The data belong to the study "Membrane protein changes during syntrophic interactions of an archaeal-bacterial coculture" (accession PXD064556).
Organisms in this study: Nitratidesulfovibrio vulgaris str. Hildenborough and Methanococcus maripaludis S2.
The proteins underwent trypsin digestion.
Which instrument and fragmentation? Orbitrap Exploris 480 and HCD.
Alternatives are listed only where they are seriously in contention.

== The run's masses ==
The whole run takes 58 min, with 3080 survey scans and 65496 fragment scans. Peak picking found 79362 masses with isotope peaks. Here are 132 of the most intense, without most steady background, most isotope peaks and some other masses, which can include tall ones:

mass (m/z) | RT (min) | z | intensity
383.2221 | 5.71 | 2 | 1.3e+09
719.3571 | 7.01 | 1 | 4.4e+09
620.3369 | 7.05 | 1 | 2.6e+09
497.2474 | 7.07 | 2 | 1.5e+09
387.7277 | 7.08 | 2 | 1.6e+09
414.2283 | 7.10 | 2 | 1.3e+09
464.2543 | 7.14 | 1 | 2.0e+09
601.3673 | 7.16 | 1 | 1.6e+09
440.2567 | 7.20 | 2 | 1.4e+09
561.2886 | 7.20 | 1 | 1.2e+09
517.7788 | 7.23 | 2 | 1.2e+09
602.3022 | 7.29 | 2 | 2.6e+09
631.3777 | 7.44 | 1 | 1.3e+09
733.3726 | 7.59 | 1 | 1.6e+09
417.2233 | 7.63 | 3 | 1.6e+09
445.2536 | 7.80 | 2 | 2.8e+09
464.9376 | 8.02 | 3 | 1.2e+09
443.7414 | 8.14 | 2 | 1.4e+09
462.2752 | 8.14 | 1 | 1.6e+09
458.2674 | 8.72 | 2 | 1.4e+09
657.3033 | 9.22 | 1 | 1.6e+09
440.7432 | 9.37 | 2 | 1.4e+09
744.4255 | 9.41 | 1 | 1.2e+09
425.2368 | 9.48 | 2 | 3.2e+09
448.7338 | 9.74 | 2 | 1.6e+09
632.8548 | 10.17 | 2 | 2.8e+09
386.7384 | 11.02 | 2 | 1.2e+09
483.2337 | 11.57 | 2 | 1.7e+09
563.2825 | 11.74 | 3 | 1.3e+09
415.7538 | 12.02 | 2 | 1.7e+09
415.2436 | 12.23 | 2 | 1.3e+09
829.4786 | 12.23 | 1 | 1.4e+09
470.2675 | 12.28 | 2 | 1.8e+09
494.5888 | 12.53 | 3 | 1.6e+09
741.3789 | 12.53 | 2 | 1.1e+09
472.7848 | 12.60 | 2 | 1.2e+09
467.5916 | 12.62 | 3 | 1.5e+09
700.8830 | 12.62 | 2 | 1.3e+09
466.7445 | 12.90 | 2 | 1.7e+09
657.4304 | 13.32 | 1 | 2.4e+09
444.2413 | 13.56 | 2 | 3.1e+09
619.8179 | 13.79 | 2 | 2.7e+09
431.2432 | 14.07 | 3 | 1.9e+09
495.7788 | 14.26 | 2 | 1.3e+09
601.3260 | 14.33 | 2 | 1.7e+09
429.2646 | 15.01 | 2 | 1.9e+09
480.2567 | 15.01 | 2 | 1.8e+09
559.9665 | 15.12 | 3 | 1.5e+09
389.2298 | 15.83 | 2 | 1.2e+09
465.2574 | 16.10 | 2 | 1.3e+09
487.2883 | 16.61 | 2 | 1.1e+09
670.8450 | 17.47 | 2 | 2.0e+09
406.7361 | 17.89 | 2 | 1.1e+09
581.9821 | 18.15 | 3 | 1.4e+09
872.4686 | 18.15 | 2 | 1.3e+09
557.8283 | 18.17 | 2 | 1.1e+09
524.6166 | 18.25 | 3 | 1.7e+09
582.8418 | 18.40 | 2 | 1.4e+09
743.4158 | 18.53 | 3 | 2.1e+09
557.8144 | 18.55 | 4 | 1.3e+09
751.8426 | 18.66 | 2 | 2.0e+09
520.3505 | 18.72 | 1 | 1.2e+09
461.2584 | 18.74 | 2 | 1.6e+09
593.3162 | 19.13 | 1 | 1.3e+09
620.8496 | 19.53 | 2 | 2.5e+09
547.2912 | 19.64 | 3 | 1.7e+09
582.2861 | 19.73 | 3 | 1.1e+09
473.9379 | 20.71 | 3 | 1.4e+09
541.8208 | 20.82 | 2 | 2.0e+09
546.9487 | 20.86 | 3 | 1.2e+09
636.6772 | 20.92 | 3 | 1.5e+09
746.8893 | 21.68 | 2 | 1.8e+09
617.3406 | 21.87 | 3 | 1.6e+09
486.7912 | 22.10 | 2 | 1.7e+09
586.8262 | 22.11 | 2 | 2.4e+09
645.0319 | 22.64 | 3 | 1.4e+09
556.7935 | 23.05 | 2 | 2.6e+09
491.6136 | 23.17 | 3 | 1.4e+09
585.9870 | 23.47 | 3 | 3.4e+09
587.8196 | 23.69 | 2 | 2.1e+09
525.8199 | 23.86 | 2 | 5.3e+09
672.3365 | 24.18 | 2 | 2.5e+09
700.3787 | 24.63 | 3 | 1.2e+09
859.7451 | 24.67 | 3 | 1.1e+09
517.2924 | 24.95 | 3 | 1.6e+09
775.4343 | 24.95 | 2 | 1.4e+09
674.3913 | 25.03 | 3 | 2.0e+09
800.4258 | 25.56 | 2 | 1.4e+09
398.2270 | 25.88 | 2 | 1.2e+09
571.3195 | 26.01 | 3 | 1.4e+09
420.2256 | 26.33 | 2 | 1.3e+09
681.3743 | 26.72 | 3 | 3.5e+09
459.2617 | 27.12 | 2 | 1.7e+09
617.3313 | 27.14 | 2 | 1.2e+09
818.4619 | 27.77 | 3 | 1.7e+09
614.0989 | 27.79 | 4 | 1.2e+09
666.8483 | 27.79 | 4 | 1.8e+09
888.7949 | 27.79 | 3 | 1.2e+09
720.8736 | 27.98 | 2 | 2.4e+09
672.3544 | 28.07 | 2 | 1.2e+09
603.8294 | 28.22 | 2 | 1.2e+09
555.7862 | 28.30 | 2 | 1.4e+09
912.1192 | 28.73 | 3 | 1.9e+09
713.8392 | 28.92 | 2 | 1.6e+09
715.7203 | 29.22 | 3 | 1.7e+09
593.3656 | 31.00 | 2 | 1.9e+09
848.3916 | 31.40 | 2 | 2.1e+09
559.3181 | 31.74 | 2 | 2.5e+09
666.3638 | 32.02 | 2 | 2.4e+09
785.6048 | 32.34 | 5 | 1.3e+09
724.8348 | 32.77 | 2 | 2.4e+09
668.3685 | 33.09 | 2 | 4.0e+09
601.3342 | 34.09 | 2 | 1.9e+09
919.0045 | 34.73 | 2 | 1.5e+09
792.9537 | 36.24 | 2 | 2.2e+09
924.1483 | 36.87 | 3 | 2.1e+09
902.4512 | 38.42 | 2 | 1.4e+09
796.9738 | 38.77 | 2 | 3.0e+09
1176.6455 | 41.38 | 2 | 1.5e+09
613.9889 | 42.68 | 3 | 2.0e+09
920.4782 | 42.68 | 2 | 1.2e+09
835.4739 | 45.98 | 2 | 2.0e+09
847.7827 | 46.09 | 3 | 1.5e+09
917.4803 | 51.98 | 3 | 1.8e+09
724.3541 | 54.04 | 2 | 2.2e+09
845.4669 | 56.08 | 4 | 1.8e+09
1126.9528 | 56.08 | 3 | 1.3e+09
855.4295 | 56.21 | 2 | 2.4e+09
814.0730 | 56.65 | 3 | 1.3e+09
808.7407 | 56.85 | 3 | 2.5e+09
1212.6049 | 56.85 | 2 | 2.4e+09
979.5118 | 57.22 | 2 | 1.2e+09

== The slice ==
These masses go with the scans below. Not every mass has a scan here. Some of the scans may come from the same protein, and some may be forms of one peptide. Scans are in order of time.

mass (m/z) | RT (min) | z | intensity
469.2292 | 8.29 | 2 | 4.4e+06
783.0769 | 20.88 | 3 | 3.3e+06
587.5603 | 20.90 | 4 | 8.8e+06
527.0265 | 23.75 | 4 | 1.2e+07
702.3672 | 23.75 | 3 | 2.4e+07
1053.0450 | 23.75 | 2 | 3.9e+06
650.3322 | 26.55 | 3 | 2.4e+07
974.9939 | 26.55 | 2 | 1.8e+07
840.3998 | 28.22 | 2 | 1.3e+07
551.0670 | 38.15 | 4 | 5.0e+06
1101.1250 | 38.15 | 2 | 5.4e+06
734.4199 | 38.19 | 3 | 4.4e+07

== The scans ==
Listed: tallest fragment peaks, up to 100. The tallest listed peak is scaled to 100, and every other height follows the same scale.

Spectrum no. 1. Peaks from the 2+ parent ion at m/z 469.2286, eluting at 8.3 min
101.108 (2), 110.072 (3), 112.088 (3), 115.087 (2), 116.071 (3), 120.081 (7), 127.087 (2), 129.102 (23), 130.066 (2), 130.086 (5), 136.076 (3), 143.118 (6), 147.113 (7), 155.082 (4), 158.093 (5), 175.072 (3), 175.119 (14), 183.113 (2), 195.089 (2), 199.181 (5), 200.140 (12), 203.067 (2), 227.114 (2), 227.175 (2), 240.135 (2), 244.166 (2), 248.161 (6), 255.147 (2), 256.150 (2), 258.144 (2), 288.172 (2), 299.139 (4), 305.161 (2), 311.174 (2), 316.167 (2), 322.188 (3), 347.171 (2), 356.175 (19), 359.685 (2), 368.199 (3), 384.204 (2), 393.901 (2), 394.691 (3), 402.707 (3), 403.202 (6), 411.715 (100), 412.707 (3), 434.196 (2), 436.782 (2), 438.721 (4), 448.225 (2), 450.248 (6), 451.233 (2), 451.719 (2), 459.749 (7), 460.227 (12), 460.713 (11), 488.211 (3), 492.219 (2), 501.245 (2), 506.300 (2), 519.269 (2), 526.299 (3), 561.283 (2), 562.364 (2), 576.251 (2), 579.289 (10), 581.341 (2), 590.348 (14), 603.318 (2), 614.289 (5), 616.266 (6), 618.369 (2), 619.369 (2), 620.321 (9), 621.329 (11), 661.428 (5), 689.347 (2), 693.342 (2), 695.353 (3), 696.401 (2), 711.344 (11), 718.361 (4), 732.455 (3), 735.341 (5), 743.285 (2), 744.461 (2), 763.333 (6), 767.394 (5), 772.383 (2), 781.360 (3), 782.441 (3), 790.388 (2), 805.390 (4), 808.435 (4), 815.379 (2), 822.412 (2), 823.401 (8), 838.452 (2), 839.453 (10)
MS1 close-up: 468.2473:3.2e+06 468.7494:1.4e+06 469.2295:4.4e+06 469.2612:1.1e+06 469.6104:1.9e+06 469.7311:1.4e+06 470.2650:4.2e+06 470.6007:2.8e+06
Assigned peaks: 112.09 -> Imm-R-NH3; 120.08 -> Imm-F; 158.09 -> y(1)-NH3; 175.07 -> a(2); 175.12 -> y(1); 203.07 -> b(2); 305.16 -> y(2)-NH3; 322.19 -> y(2); 359.69 -> y(5)-NH3++; 368.20 -> y(5)++; 402.71 -> y(6)-H2O++; 403.20 -> y(6)-NH3++; 411.72 -> y(6)++; 450.25 -> y(3); 460.23 -> parent-H2O++; 460.71 -> parent-NH3++; 488.21 -> b(4); 501.25 -> internal SREQ; 561.28 -> y(4)-H2O; 579.29 -> y(4); 616.27 -> b(5); 718.36 -> y(5)-NH3; 735.34 -> a(6); 763.33 -> b(6); 805.39 -> y(6)-NH3
Plausible peptides:
1. DSREQFR (0.99)

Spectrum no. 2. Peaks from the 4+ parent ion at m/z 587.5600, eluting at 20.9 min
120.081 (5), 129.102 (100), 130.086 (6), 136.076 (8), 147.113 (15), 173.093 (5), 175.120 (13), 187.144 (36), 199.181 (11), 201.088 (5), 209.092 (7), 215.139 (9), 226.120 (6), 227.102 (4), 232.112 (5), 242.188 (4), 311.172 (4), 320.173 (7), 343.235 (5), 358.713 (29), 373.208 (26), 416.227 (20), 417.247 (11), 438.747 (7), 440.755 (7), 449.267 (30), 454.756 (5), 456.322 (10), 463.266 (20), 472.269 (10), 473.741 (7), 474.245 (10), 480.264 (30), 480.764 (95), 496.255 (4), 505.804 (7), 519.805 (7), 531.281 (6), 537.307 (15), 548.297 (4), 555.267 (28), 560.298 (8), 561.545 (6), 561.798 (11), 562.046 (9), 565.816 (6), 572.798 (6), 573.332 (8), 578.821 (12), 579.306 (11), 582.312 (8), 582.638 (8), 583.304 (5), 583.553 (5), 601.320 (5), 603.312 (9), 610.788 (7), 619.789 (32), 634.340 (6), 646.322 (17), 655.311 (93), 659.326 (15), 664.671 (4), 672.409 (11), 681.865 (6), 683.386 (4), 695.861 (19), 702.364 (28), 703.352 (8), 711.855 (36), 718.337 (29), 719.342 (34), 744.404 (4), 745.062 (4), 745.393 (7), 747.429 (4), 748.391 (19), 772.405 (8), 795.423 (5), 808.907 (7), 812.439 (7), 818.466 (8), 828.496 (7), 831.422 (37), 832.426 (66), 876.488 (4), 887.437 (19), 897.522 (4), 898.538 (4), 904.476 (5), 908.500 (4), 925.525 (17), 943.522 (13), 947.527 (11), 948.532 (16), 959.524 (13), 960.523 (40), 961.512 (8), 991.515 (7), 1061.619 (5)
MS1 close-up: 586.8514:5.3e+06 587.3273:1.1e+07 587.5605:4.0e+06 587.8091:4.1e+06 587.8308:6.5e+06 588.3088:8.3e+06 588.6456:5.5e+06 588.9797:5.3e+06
Assigned peaks: 130.09 -> y(3)+++; 136.08 -> Imm-Y; 175.12 -> y(1); 226.12 -> b(2)-NH3; 358.71 -> y(7)++; 416.23 -> y(8)++; 454.76 -> b(8)-NH3++; 463.27 -> b(8)++; 473.74 -> y(9)++; 519.81 -> b(9)++; 555.27 -> y(10)++; 583.30 -> parent-NH3++++; 583.55 -> parent-NH3++++ isotope; 610.79 -> y(11)-H2O++; 619.79 -> y(11)++; 655.31 -> y(12)++; 664.67 -> y(18)+++; 702.36 -> y(19)+++; 711.86 -> y(13)++; 745.06 -> y(20)+++; 745.39 -> y(20)+++ isotope; 812.44 -> b(7); 908.50 -> b(8)-NH3; 925.53 -> b(8)
Plausible peptides:
1. NKLRENGLIAEYDDSGAIGRR (0.99)
Probably mixed in: RYPGGQLDKFEVPEK (3+, m/z 588.31): 147.11 -> y(1); 320.17 -> b(2); 373.21 -> y(3); 474.25 -> b(4); 601.32 -> y(5); 659.33 -> b(6); 748.39 -> y(6); 876.49 -> y(7); 887.44 -> b(8); 991.52 -> y(8)

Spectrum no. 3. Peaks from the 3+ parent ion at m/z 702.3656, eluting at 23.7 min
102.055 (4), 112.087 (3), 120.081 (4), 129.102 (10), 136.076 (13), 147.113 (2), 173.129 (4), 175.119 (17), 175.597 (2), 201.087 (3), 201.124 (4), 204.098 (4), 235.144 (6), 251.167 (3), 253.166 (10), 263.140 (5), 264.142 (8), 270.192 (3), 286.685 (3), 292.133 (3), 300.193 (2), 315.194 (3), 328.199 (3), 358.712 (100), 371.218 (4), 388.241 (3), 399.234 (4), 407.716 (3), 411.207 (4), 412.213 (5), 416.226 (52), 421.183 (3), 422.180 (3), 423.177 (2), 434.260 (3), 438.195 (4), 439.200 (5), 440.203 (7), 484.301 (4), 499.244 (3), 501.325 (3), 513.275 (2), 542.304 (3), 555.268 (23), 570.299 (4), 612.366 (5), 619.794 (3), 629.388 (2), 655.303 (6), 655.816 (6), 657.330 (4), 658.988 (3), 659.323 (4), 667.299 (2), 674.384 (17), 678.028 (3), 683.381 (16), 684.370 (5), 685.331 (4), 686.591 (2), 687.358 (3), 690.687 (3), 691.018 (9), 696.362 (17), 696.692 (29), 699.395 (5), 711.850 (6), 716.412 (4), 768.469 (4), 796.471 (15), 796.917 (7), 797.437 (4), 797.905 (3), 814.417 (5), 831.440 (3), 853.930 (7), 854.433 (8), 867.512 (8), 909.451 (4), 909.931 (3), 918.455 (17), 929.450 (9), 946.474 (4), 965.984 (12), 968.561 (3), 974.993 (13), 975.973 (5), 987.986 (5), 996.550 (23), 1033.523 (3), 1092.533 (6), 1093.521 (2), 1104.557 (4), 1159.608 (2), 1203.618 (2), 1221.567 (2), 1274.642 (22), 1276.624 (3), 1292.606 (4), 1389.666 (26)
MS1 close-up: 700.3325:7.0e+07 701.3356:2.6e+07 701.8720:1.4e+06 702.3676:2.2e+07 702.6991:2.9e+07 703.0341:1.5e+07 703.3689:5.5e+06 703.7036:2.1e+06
Against scan 2, the neutral mass is about 242.14 Da lighter. The peaks in common include that scan's y(1), y(7)++, y(8)++, y(10)++, y(11)++, y(12)++ and y(13)++. Moved by the same mass: that scan's b(7) to 570.30 (b(5) here), b(8) to 683.38 (b(6) here).
Assigned peaks: 102.06 -> Imm-E; 112.09 -> Imm-R-NH3; 136.08 -> Imm-Y; 175.12 -> y(1); 201.09 -> internal AE; 251.17 -> y(4)++; 253.17 -> b(2)-NH3; 270.19 -> b(2); 286.69 -> y(5)++; 315.19 -> y(6)++; 358.71 -> y(7)++; 371.22 -> y(3)-NH3; 388.24 -> y(3); 399.23 -> b(3); 407.72 -> y(8)-NH3++; 416.23 -> y(8)++; 434.26 -> b(8)++; 484.30 -> y(4)-NH3; 501.33 -> y(4); 513.28 -> b(4); 542.30 -> a(5); 555.27 -> y(10)++; 570.30 -> b(5); 612.37 -> y(6)-NH3; 619.79 -> y(11)++; 629.39 -> y(6); 655.30 -> y(12)++; 683.38 -> b(6); 696.36 -> parent-H2O+++; 696.69 -> parent-NH3+++; 699.40 -> y(7)-NH3; 711.85 -> y(13)++; 716.41 -> y(7); 768.47 -> a(7); 796.47 -> b(7); 796.92 -> y(15)++; 814.42 -> y(8)-NH3; 831.44 -> y(8); 853.93 -> y(16)++; 854.43 -> y(16)++ isotope; 867.51 -> b(8); 909.45 -> y(17)-H2O++; 909.93 -> y(17)-NH3++; 918.46 -> y(17)++; 929.45 -> y(9)-NH3; 946.47 -> y(9); 965.98 -> b(18)++; 987.99 -> y(18)-NH3++; 996.55 -> b(9); 1159.61 -> b(10); 1221.57 -> y(11)-NH3; 1274.64 -> b(11); 1292.61 -> y(12)-NH3; 1389.67 -> b(12)
Plausible peptides:
1. LRENGLIAEYDDSGAIGRR (0.99)

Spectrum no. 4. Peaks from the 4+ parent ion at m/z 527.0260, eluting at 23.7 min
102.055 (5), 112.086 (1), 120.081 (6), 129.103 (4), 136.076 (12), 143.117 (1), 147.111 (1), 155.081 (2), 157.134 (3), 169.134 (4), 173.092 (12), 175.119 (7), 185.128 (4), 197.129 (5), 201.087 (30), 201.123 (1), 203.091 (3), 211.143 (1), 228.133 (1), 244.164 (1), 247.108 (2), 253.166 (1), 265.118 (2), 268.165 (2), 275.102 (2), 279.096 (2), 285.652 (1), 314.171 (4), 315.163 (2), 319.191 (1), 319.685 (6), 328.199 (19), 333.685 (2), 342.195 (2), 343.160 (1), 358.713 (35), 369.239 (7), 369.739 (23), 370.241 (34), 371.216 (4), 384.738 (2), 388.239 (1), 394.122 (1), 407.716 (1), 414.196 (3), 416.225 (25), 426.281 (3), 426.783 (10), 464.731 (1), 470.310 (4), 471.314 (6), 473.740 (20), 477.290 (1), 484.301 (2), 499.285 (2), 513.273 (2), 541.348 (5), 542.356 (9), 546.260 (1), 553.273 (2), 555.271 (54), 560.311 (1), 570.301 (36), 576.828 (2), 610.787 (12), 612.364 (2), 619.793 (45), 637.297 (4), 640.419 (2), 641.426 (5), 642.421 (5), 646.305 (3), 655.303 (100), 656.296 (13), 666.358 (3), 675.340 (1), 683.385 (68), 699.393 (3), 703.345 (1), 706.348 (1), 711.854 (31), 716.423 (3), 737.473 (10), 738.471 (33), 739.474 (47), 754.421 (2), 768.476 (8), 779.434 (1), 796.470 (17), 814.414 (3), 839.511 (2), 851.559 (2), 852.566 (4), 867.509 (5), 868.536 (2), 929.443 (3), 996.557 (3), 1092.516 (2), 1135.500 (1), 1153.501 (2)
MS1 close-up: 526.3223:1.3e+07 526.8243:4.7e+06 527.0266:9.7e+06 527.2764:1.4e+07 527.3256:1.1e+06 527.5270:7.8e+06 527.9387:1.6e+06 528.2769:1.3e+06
The same neutral mass as scan 3, at another charge and at about the same time. The peaks in common include that scan's y(1), y(3), y(7), y(7)++, y(8)++, y(10)++, y(11)++ and y(13)++.
Assigned peaks: 102.06 -> Imm-E; 112.09 -> Imm-R-NH3; 136.08 -> Imm-Y; 157.13 -> internal IA-CO; 175.12 -> y(1); 185.13 -> internal IA; 253.17 -> b(2)-NH3; 279.10 -> internal YD; 285.65 -> b(5)++; 333.69 -> b(6)-NH3++; 342.20 -> b(6)++; 358.71 -> y(7)++; 371.22 -> y(3)-NH3; 388.24 -> y(3); 407.72 -> y(8)-NH3++; 414.20 -> internal ENGL; 416.23 -> y(8)++; 464.73 -> y(9)-H2O++; 473.74 -> y(9)++; 484.30 -> y(4)-NH3; 546.26 -> y(10)-H2O++; 553.27 -> b(5)-NH3; 555.27 -> y(10)++; 570.30 -> b(5); 610.79 -> y(11)-H2O++; 612.36 -> y(6)-NH3; 619.79 -> y(11)++; 646.31 -> y(12)-H2O++; 666.36 -> b(6)-NH3; 683.39 -> b(6); 699.39 -> y(7)-NH3; 703.35 -> y(13)-NH3++; 711.85 -> y(13)++; 716.42 -> y(7); 768.48 -> a(7); 796.47 -> b(7); 814.41 -> y(8)-NH3; 839.51 -> a(8); 867.51 -> b(8); 929.44 -> y(9)-NH3; 996.56 -> b(9); 1092.52 -> y(10)-NH3
Plausible peptides:
1. LRENGLIAEYDDSGAIGRR (0.99)
Probably mixed in: AELPVAPVVR (2+, m/z 525.82): 201.09 -> b(2); 314.17 -> b(3); 470.31 -> y(4); 541.35 -> y(5); 640.42 -> y(6); 737.47 -> y(7)

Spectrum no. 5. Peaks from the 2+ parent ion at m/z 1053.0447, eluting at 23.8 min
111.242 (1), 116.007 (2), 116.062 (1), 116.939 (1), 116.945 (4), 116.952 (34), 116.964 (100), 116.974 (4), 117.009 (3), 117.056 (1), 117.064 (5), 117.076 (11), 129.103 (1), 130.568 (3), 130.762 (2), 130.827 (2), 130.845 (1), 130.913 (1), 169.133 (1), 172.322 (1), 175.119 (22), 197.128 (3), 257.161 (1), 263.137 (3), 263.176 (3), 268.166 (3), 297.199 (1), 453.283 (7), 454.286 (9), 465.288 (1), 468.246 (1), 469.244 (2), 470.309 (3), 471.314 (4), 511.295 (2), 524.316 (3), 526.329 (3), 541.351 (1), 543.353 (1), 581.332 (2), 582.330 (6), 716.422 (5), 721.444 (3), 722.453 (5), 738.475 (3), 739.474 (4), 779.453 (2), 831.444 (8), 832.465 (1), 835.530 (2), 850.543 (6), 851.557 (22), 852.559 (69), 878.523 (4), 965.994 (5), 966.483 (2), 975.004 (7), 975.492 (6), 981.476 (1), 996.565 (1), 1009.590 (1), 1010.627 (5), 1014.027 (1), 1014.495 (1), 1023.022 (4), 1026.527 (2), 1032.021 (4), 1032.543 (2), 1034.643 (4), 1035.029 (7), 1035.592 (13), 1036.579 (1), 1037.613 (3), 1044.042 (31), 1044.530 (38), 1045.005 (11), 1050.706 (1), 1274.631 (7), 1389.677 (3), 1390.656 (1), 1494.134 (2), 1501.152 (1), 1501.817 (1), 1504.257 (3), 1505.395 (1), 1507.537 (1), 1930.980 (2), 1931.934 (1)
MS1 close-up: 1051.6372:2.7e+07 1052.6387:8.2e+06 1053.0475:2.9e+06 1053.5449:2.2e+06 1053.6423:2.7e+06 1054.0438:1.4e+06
Same neutral mass as scan 4, in a different charge state and at about the same time. The peaks in common include scan 4's b(9), y(1) and y(7).
Assigned peaks: 175.12 -> y(1); 716.42 -> y(7); 779.45 -> b(7)-NH3; 831.44 -> y(8); 965.99 -> b(18)++; 996.57 -> b(9); 1044.04 -> parent-H2O++; 1044.53 -> parent-NH3++; 1274.63 -> b(11); 1389.68 -> b(12); 1930.98 -> b(18)
Plausible peptides:
1. LRENGLIAEYDDSGAIGRR (0.60)
2. none of these (0.40)

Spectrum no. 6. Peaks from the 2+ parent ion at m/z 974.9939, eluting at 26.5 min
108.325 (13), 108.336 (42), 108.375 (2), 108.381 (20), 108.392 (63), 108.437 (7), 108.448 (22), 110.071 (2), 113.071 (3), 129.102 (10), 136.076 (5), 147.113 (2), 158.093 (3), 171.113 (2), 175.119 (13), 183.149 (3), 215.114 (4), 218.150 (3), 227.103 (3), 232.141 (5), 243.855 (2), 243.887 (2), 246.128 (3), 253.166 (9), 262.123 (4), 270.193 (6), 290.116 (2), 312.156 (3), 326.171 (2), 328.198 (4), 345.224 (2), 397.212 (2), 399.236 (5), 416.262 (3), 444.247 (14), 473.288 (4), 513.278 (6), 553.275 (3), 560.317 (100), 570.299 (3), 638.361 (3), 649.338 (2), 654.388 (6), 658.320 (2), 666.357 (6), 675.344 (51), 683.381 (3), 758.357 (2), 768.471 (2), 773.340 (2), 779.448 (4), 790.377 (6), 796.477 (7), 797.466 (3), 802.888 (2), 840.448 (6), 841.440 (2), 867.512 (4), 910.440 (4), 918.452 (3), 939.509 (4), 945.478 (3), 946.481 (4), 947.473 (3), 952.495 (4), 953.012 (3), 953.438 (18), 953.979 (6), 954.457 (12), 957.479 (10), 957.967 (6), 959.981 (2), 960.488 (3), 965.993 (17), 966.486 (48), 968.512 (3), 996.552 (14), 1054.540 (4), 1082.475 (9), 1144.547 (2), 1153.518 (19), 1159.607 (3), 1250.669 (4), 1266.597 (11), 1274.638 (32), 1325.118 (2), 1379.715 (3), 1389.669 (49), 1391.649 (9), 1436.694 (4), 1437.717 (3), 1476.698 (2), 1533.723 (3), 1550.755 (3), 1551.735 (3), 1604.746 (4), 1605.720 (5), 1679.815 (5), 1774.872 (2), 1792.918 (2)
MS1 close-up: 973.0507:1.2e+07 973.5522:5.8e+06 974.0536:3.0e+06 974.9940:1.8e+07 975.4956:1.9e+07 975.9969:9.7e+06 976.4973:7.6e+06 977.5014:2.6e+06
Against scan 4, this peptide measures about 156.10 Da lighter. Recurring here: that scan's b(5), b(6), b(7), b(8), b(9) and y(1). Shifted by that mass: scan 4's y(3) to 232.14 (y(2) here), y(7) to 560.32 (y(6) here).
Assigned peaks: 136.08 -> Imm-Y; 158.09 -> y(1)-NH3; 171.11 -> internal GL; 175.12 -> y(1); 215.11 -> y(2)-NH3; 232.14 -> y(2); 253.17 -> b(2)-NH3; 270.19 -> b(2); 328.20 -> y(3)-NH3; 345.22 -> y(3); 399.24 -> b(3); 416.26 -> y(4); 473.29 -> y(5); 513.28 -> b(4); 553.28 -> b(5)-NH3; 560.32 -> y(6); 570.30 -> b(5); 658.32 -> y(7)-NH3; 666.36 -> b(6)-NH3; 675.34 -> y(7); 683.38 -> b(6); 758.36 -> b(14)-H2O++; 768.47 -> a(7); 773.34 -> y(8)-NH3; 779.45 -> b(7)-NH3; 790.38 -> y(8); 796.48 -> b(7); 802.89 -> b(15)++; 867.51 -> b(8); 918.45 -> y(17)++; 953.44 -> y(9); 965.99 -> parent-H2O++; 966.49 -> parent-NH3++; 996.55 -> b(9); 1082.48 -> y(10); 1153.52 -> y(11); 1159.61 -> b(10); 1266.60 -> y(12); 1274.64 -> b(11); 1389.67 -> b(12); 1436.69 -> y(14); 1476.70 -> b(13); 1533.72 -> b(14); 1550.76 -> y(15); 1604.75 -> b(15); 1679.82 -> y(16); 1774.87 -> b(17)
Plausible peptides:
1. LRENGLIAEYDDSGAIGR (0.99)

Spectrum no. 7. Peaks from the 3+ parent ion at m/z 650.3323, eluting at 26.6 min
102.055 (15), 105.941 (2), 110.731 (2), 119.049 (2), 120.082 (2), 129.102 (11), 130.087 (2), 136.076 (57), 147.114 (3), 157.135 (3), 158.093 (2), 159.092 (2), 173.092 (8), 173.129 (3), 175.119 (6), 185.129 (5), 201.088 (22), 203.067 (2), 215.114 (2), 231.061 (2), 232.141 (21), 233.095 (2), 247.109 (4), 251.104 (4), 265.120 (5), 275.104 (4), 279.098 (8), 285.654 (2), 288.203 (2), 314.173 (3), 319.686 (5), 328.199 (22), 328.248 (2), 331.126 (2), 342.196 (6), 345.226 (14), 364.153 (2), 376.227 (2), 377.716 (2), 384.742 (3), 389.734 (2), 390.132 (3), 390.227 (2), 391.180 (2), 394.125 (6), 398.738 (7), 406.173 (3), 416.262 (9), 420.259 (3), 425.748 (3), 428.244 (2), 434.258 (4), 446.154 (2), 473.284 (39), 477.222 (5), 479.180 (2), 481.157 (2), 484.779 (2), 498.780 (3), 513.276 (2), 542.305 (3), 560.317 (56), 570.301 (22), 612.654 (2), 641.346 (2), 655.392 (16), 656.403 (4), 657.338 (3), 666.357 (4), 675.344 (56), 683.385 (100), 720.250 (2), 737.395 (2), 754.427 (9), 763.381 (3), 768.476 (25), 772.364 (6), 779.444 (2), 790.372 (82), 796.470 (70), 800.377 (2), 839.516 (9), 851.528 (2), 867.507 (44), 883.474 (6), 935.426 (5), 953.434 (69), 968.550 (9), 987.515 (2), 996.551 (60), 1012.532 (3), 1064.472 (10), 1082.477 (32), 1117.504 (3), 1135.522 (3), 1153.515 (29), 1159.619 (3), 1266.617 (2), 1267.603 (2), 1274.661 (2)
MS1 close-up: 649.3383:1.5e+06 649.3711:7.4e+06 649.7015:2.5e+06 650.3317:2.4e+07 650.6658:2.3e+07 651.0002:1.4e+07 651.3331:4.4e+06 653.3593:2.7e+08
Same neutral mass as scan 6, in a different charge state and at about the same time. The peaks in common include scan 6's y(4), y(5), y(6), y(7), y(8), y(9), y(10) and y(11).
Assigned peaks: 102.06 -> Imm-E; 136.08 -> Imm-Y; 157.14 -> internal IA-CO; 158.09 -> y(1)-NH3; 173.09 -> internal AE-CO; 175.12 -> y(1); 185.13 -> internal IA; 201.09 -> internal AE; 203.07 -> internal DS; 215.11 -> y(2)-NH3; 231.06 -> internal DD; 232.14 -> y(2); 251.10 -> internal YD-CO; 279.10 -> internal YD; 285.65 -> b(5)++; 314.17 -> internal IAE; 328.20 -> y(3)-NH3; 331.13 -> internal DSGA; 342.20 -> b(6)++; 345.23 -> y(3); 364.15 -> internal AEY; 389.73 -> b(7)-H2O++; 390.23 -> b(7)-NH3++; 394.13 -> internal YDD; 398.74 -> b(7)++; 416.26 -> y(4); 425.75 -> b(8)-NH3++; 434.26 -> b(8)++; 473.28 -> y(5); 477.22 -> y(9)++; 479.18 -> internal AEYD; 481.16 -> internal YDDS; 498.78 -> b(9)++; 513.28 -> b(4); 542.31 -> y(6)-H2O; 560.32 -> y(6); 570.30 -> b(5); 655.39 -> a(6); 657.34 -> y(7)-H2O; 666.36 -> b(6)-NH3; 675.34 -> y(7); 683.39 -> b(6); 768.48 -> a(7); 772.36 -> y(8)-H2O; 779.44 -> b(7)-NH3; 790.37 -> y(8); 796.47 -> b(7); 839.52 -> a(8); 867.51 -> b(8); 935.43 -> y(9)-H2O; 953.43 -> y(9); 968.55 -> a(9); 996.55 -> b(9); 1064.47 -> y(10)-H2O; 1082.48 -> y(10); 1153.52 -> y(11); 1159.62 -> b(10)
Plausible peptides:
1. LRENGLIAEYDDSGAIGR (0.99)

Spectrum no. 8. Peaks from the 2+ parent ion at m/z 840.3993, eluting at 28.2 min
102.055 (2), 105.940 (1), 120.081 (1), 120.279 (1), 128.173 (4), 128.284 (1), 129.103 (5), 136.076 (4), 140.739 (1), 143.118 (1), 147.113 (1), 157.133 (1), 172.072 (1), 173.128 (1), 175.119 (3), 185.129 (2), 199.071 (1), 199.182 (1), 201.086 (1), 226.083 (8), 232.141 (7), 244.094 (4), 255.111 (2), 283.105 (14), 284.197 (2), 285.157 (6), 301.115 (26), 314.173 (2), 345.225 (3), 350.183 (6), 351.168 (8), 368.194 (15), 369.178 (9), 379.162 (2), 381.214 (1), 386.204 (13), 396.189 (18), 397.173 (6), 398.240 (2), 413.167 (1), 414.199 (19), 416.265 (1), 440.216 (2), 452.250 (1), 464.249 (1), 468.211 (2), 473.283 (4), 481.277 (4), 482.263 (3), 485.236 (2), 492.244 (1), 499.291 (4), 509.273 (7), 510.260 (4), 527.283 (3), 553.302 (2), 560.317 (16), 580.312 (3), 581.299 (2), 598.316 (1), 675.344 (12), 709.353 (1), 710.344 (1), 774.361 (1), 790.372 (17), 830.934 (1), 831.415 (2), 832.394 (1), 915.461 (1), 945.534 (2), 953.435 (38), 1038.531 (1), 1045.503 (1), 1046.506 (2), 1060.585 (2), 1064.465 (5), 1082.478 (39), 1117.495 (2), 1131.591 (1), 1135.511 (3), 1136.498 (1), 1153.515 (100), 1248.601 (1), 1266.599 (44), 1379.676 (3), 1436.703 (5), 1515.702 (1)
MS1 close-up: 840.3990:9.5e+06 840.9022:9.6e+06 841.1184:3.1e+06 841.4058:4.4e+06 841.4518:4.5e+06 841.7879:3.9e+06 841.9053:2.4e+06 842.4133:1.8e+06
Against scan 6, this peptide measures about 269.19 Da lighter. Shared peaks include that scan's y(6), y(7), y(8), y(9), y(10), y(11), y(12) and y(14). Moved by the same mass: scan 6's b(4) to 244.09 (b(2) here), b(5) to 301.12 (b(3) here), b(6) to 414.20 (b(4) here), b(7) to 527.28 (b(5) here), b(8) to 598.32 (b(6) here).
Assigned peaks: 102.06 -> a(1); 136.08 -> Imm-Y; 157.13 -> internal IA-CO; 172.07 -> internal NG; 175.12 -> y(1); 185.13 -> internal IA; 201.09 -> internal AE; 226.08 -> b(2)-H2O; 232.14 -> y(2); 244.09 -> b(2); 283.11 -> b(3)-H2O; 284.20 -> internal GLI; 285.16 -> internal NGL; 301.12 -> b(3); 314.17 -> internal IAE; 345.23 -> y(3); 386.20 -> a(4); 396.19 -> b(4)-H2O; 397.17 -> b(4)-NH3; 398.24 -> internal NGLI; 414.20 -> b(4); 416.27 -> y(4); 468.21 -> y(9)-H2O++; 473.28 -> y(5); 499.29 -> a(5); 509.27 -> b(5)-H2O; 510.26 -> b(5)-NH3; 527.28 -> b(5); 560.32 -> y(6); 580.31 -> b(6)-H2O; 581.30 -> b(6)-NH3; 598.32 -> b(6); 675.34 -> y(7); 709.35 -> b(7)-H2O; 710.34 -> b(7)-NH3; 790.37 -> y(8); 953.44 -> y(9); 1064.47 -> y(10)-H2O; 1082.48 -> y(10); 1135.51 -> y(11)-H2O; 1136.50 -> y(11)-NH3; 1153.52 -> y(11); 1266.60 -> y(12); 1379.68 -> y(13); 1436.70 -> y(14)
Plausible peptides:
1. ENGLIAEYDDSGAIGR (0.99)

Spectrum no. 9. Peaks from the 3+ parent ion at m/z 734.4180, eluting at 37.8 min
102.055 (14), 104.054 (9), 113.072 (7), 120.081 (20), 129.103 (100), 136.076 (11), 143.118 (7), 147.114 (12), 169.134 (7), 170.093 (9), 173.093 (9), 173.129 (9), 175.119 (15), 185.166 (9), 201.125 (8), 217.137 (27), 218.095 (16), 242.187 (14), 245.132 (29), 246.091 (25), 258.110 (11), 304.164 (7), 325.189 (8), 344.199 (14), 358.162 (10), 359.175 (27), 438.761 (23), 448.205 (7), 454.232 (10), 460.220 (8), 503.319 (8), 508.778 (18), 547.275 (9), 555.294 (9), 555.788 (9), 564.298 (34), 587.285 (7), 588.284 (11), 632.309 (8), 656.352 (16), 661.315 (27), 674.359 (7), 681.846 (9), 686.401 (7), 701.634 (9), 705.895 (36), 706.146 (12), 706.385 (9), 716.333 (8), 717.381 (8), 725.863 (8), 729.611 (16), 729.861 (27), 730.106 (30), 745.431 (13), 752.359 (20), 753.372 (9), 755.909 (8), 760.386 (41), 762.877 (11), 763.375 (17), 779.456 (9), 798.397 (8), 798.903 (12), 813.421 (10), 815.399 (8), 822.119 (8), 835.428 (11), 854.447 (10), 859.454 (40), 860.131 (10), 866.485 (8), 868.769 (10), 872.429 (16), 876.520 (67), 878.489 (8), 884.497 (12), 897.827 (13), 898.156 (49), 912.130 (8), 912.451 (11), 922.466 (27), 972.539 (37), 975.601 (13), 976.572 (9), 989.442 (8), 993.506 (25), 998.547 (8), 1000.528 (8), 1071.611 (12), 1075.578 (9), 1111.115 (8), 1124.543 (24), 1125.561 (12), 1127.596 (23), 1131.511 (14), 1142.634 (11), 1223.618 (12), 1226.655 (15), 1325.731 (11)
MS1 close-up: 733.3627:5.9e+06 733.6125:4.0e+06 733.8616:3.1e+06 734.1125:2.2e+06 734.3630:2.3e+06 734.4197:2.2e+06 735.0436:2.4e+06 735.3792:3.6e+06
Assigned peaks: 102.06 -> a(1); 120.08 -> Imm-F; 136.08 -> Imm-Y; 242.19 -> y(2)-H2O; 258.11 -> b(2); 325.19 -> internal PIN; 438.76 -> y(7)++; 454.23 -> internal PINE; 503.32 -> y(4); 555.29 -> b(9)-H2O++; 555.79 -> b(9)-NH3++; 564.30 -> b(9)++; 656.35 -> b(5)-H2O; 674.36 -> b(5); 745.43 -> internal PYIKDK; 779.46 -> y(6); 866.49 -> b(7)-H2O; 876.52 -> y(7); 884.50 -> b(7); 975.60 -> y(8); 998.55 -> b(8); 1127.60 -> b(9); 1226.66 -> b(10); 1325.73 -> b(11)
Plausible peptides:
1. EQFRIPINEVVPYIKDKL (0.99)
Probably mixed in: NMITGASQADAAVLVVNVDDAK (3+, m/z 734.71): 147.11 -> y(1); 246.09 -> b(2); 359.18 -> b(3); 448.21 -> y(4); 460.22 -> b(4); 547.28 -> y(5); 588.28 -> b(6); 661.32 -> y(6); 760.39 -> y(7); 859.45 -> y(8); 972.54 -> y(9); 989.44 -> b(10); 1071.61 -> y(10); 1131.51 -> b(12)

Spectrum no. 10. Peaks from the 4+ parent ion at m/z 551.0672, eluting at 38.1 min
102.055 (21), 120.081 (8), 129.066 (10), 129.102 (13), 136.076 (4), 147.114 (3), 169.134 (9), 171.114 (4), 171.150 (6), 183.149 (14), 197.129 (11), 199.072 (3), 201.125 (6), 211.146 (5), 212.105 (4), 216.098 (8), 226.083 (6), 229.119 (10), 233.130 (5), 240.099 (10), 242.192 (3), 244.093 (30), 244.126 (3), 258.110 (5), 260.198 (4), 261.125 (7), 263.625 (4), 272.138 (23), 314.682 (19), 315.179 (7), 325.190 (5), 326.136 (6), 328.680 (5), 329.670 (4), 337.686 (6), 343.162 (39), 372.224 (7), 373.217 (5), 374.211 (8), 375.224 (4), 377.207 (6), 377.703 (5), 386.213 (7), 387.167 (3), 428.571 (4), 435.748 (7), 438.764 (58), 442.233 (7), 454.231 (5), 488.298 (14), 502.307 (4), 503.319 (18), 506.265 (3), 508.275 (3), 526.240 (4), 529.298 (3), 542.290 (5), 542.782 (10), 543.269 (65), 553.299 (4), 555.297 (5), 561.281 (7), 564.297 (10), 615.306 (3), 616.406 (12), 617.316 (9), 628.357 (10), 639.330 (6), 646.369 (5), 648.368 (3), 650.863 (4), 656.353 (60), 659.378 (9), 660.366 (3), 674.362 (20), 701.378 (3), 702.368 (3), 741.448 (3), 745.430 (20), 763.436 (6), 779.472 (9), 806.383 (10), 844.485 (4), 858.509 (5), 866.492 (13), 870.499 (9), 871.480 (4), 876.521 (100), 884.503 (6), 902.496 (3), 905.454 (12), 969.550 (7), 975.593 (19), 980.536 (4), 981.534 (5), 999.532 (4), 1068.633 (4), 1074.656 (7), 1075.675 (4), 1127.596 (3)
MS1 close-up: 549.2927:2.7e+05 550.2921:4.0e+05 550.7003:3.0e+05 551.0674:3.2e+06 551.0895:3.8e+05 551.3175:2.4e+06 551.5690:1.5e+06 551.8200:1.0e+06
The same neutral mass as scan 9, at another charge and at about the same time. The peaks in common include that scan's b(7), b(9), b(9)++, y(4), y(6), y(7), y(7)++ and y(8).
Assigned peaks: 102.06 -> a(1); 120.08 -> Imm-F; 136.08 -> Imm-Y; 169.13 -> internal VP-CO; 183.15 -> internal IP-CO; 197.13 -> internal VP; 201.13 -> internal EV-CO; 211.15 -> internal IP; 216.10 -> internal NE-CO; 226.08 -> internal NE-H2O; 229.12 -> internal EV; 233.13 -> internal PY-CO; 240.10 -> b(2)-H2O; 244.09 -> internal NE; 258.11 -> b(2); 260.20 -> y(2); 261.13 -> internal PY; 272.14 -> b(4)-H2O++; 325.19 -> internal PIN; 328.68 -> b(5)-H2O++; 337.69 -> b(5)++; 343.16 -> internal NEV; 372.22 -> internal KDK; 374.21 -> internal PYI; 375.22 -> y(3); 377.21 -> b(6)-H2O++; 377.70 -> b(6)-NH3++; 386.21 -> b(6)++; 387.17 -> b(3)-H2O; 438.76 -> y(7)++; 442.23 -> internal NEVV; 454.23 -> internal PINE; 488.30 -> y(8)++; 502.31 -> internal PYIK; 503.32 -> y(4); 543.27 -> b(4)-H2O; 553.30 -> internal PINEV; 555.30 -> b(9)-H2O++; 561.28 -> b(4); 564.30 -> b(9)++; 616.41 -> y(5); 646.37 -> a(5); 650.86 -> y(11)-NH3++; 656.35 -> b(5)-H2O; 659.38 -> y(11)++; 674.36 -> b(5); 745.43 -> internal PYIKDK; 779.47 -> y(6); 858.51 -> y(7)-H2O; 866.49 -> b(7)-H2O; 876.52 -> y(7); 884.50 -> b(7); 975.59 -> y(8); 980.54 -> b(8)-H2O; 981.53 -> b(8)-NH3; 1074.66 -> y(9); 1127.60 -> b(9)
Plausible peptides:
1. EQFRIPINEVVPYIKDKL (0.99)

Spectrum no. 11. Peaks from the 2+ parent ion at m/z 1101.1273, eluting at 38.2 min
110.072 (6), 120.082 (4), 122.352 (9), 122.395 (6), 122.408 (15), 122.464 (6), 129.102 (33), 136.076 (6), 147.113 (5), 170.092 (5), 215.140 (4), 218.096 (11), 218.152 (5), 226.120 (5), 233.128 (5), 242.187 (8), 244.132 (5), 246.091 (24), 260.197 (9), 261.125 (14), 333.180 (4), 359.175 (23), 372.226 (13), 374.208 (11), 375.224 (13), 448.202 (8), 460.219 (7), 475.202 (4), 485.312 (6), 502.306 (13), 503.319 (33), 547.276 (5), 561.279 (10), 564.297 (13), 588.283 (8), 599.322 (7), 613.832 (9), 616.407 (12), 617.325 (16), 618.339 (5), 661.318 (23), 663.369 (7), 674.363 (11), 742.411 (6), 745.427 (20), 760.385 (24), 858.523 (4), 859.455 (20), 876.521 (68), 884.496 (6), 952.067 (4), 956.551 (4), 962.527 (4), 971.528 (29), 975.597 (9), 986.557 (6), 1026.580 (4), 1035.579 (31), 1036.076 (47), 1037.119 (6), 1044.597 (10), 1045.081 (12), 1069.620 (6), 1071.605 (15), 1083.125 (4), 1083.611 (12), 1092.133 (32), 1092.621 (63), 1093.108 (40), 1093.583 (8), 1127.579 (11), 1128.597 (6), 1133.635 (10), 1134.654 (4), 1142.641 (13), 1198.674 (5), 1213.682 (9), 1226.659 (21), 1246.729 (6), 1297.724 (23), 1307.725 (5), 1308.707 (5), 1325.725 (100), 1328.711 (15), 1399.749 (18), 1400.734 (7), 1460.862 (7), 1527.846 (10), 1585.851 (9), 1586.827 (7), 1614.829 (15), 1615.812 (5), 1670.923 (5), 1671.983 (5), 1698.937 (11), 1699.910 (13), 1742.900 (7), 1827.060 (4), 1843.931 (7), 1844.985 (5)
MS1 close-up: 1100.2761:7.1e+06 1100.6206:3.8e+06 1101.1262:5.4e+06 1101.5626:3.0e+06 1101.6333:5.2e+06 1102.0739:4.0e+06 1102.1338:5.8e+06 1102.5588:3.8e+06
Same neutral mass as scan 10, in a different charge state and at about the same time. Shared peaks include that scan's b(9), b(9)++, y(2), y(3), y(4), y(5), y(7) and y(8).
Assigned peaks: 120.08 -> Imm-F; 136.08 -> Imm-Y; 233.13 -> internal PY-CO; 242.19 -> y(2)-H2O; 244.13 -> internal KD; 260.20 -> y(2); 261.13 -> internal PY; 372.23 -> internal KDK; 374.21 -> internal PYI; 375.22 -> y(3); 485.31 -> y(4)-H2O; 502.31 -> internal PYIK; 503.32 -> y(4); 561.28 -> b(4); 564.30 -> b(9)++; 613.83 -> b(10)++; 616.41 -> y(5); 663.37 -> b(11)++; 674.36 -> b(5); 745.43 -> internal PYIKDK; 876.52 -> y(7); 884.50 -> b(7); 962.53 -> b(16)-H2O++; 971.53 -> b(16)++; 975.60 -> y(8); 1026.58 -> b(17)-H2O++; 1035.58 -> b(17)++; 1036.08 -> b(17)++ isotope; 1092.62 -> parent-NH3++; 1127.58 -> b(9); 1226.66 -> b(10); 1297.72 -> a(11); 1307.73 -> b(11)-H2O; 1308.71 -> b(11)-NH3; 1325.73 -> b(11); 1585.85 -> b(13); 1670.92 -> a(14); 1698.94 -> b(14)
Plausible peptides:
1. EQFRIPINEVVPYIKDKL (0.99)
Probably mixed in: NMITGASQADAAVLVVNVDDAK (2+, m/z 1101.56): 147.11 -> y(1); 218.15 -> y(2); 246.09 -> b(2); 333.18 -> y(3); 359.18 -> b(3); 448.20 -> y(4); 547.28 -> y(5); 588.28 -> b(6); 661.32 -> y(6); 760.39 -> y(7); 859.46 -> y(8); 1071.61 -> y(10); 1142.64 -> y(11); 1213.68 -> y(12); 1328.71 -> y(13); 1399.75 -> y(14); 1614.83 -> y(16); 1742.90 -> y(18)

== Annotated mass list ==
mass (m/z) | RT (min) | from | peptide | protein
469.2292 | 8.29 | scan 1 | DSREQFR | glyS
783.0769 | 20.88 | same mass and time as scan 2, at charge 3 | NKLRENGLIAEYDDSGAIGRR | glyS
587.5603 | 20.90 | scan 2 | NKLRENGLIAEYDDSGAIGRR | glyS
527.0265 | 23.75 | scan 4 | LRENGLIAEYDDSGAIGRR | glyS
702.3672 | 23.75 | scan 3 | LRENGLIAEYDDSGAIGRR | glyS
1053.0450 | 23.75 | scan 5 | LRENGLIAEYDDSGAIGRR (uncertain) | glyS, if the peptide is right
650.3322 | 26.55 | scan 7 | LRENGLIAEYDDSGAIGR | glyS
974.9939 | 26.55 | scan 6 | LRENGLIAEYDDSGAIGR | glyS
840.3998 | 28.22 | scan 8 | ENGLIAEYDDSGAIGR | glyS
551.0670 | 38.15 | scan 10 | EQFRIPINEVVPYIKDKL | glyS
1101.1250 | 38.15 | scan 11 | EQFRIPINEVVPYIKDKL | glyS
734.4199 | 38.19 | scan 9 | EQFRIPINEVVPYIKDKL | glyS

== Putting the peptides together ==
- Scans 1, 2, 3, 4, 6, 7, 8, 9, 10 and 11: 6 peptides of Glycine--tRNA ligase (glyS, Q6M0Q7). These scans cover residues 503-523 and 554-574 of its 574 residues. Scan 5 may belong here too.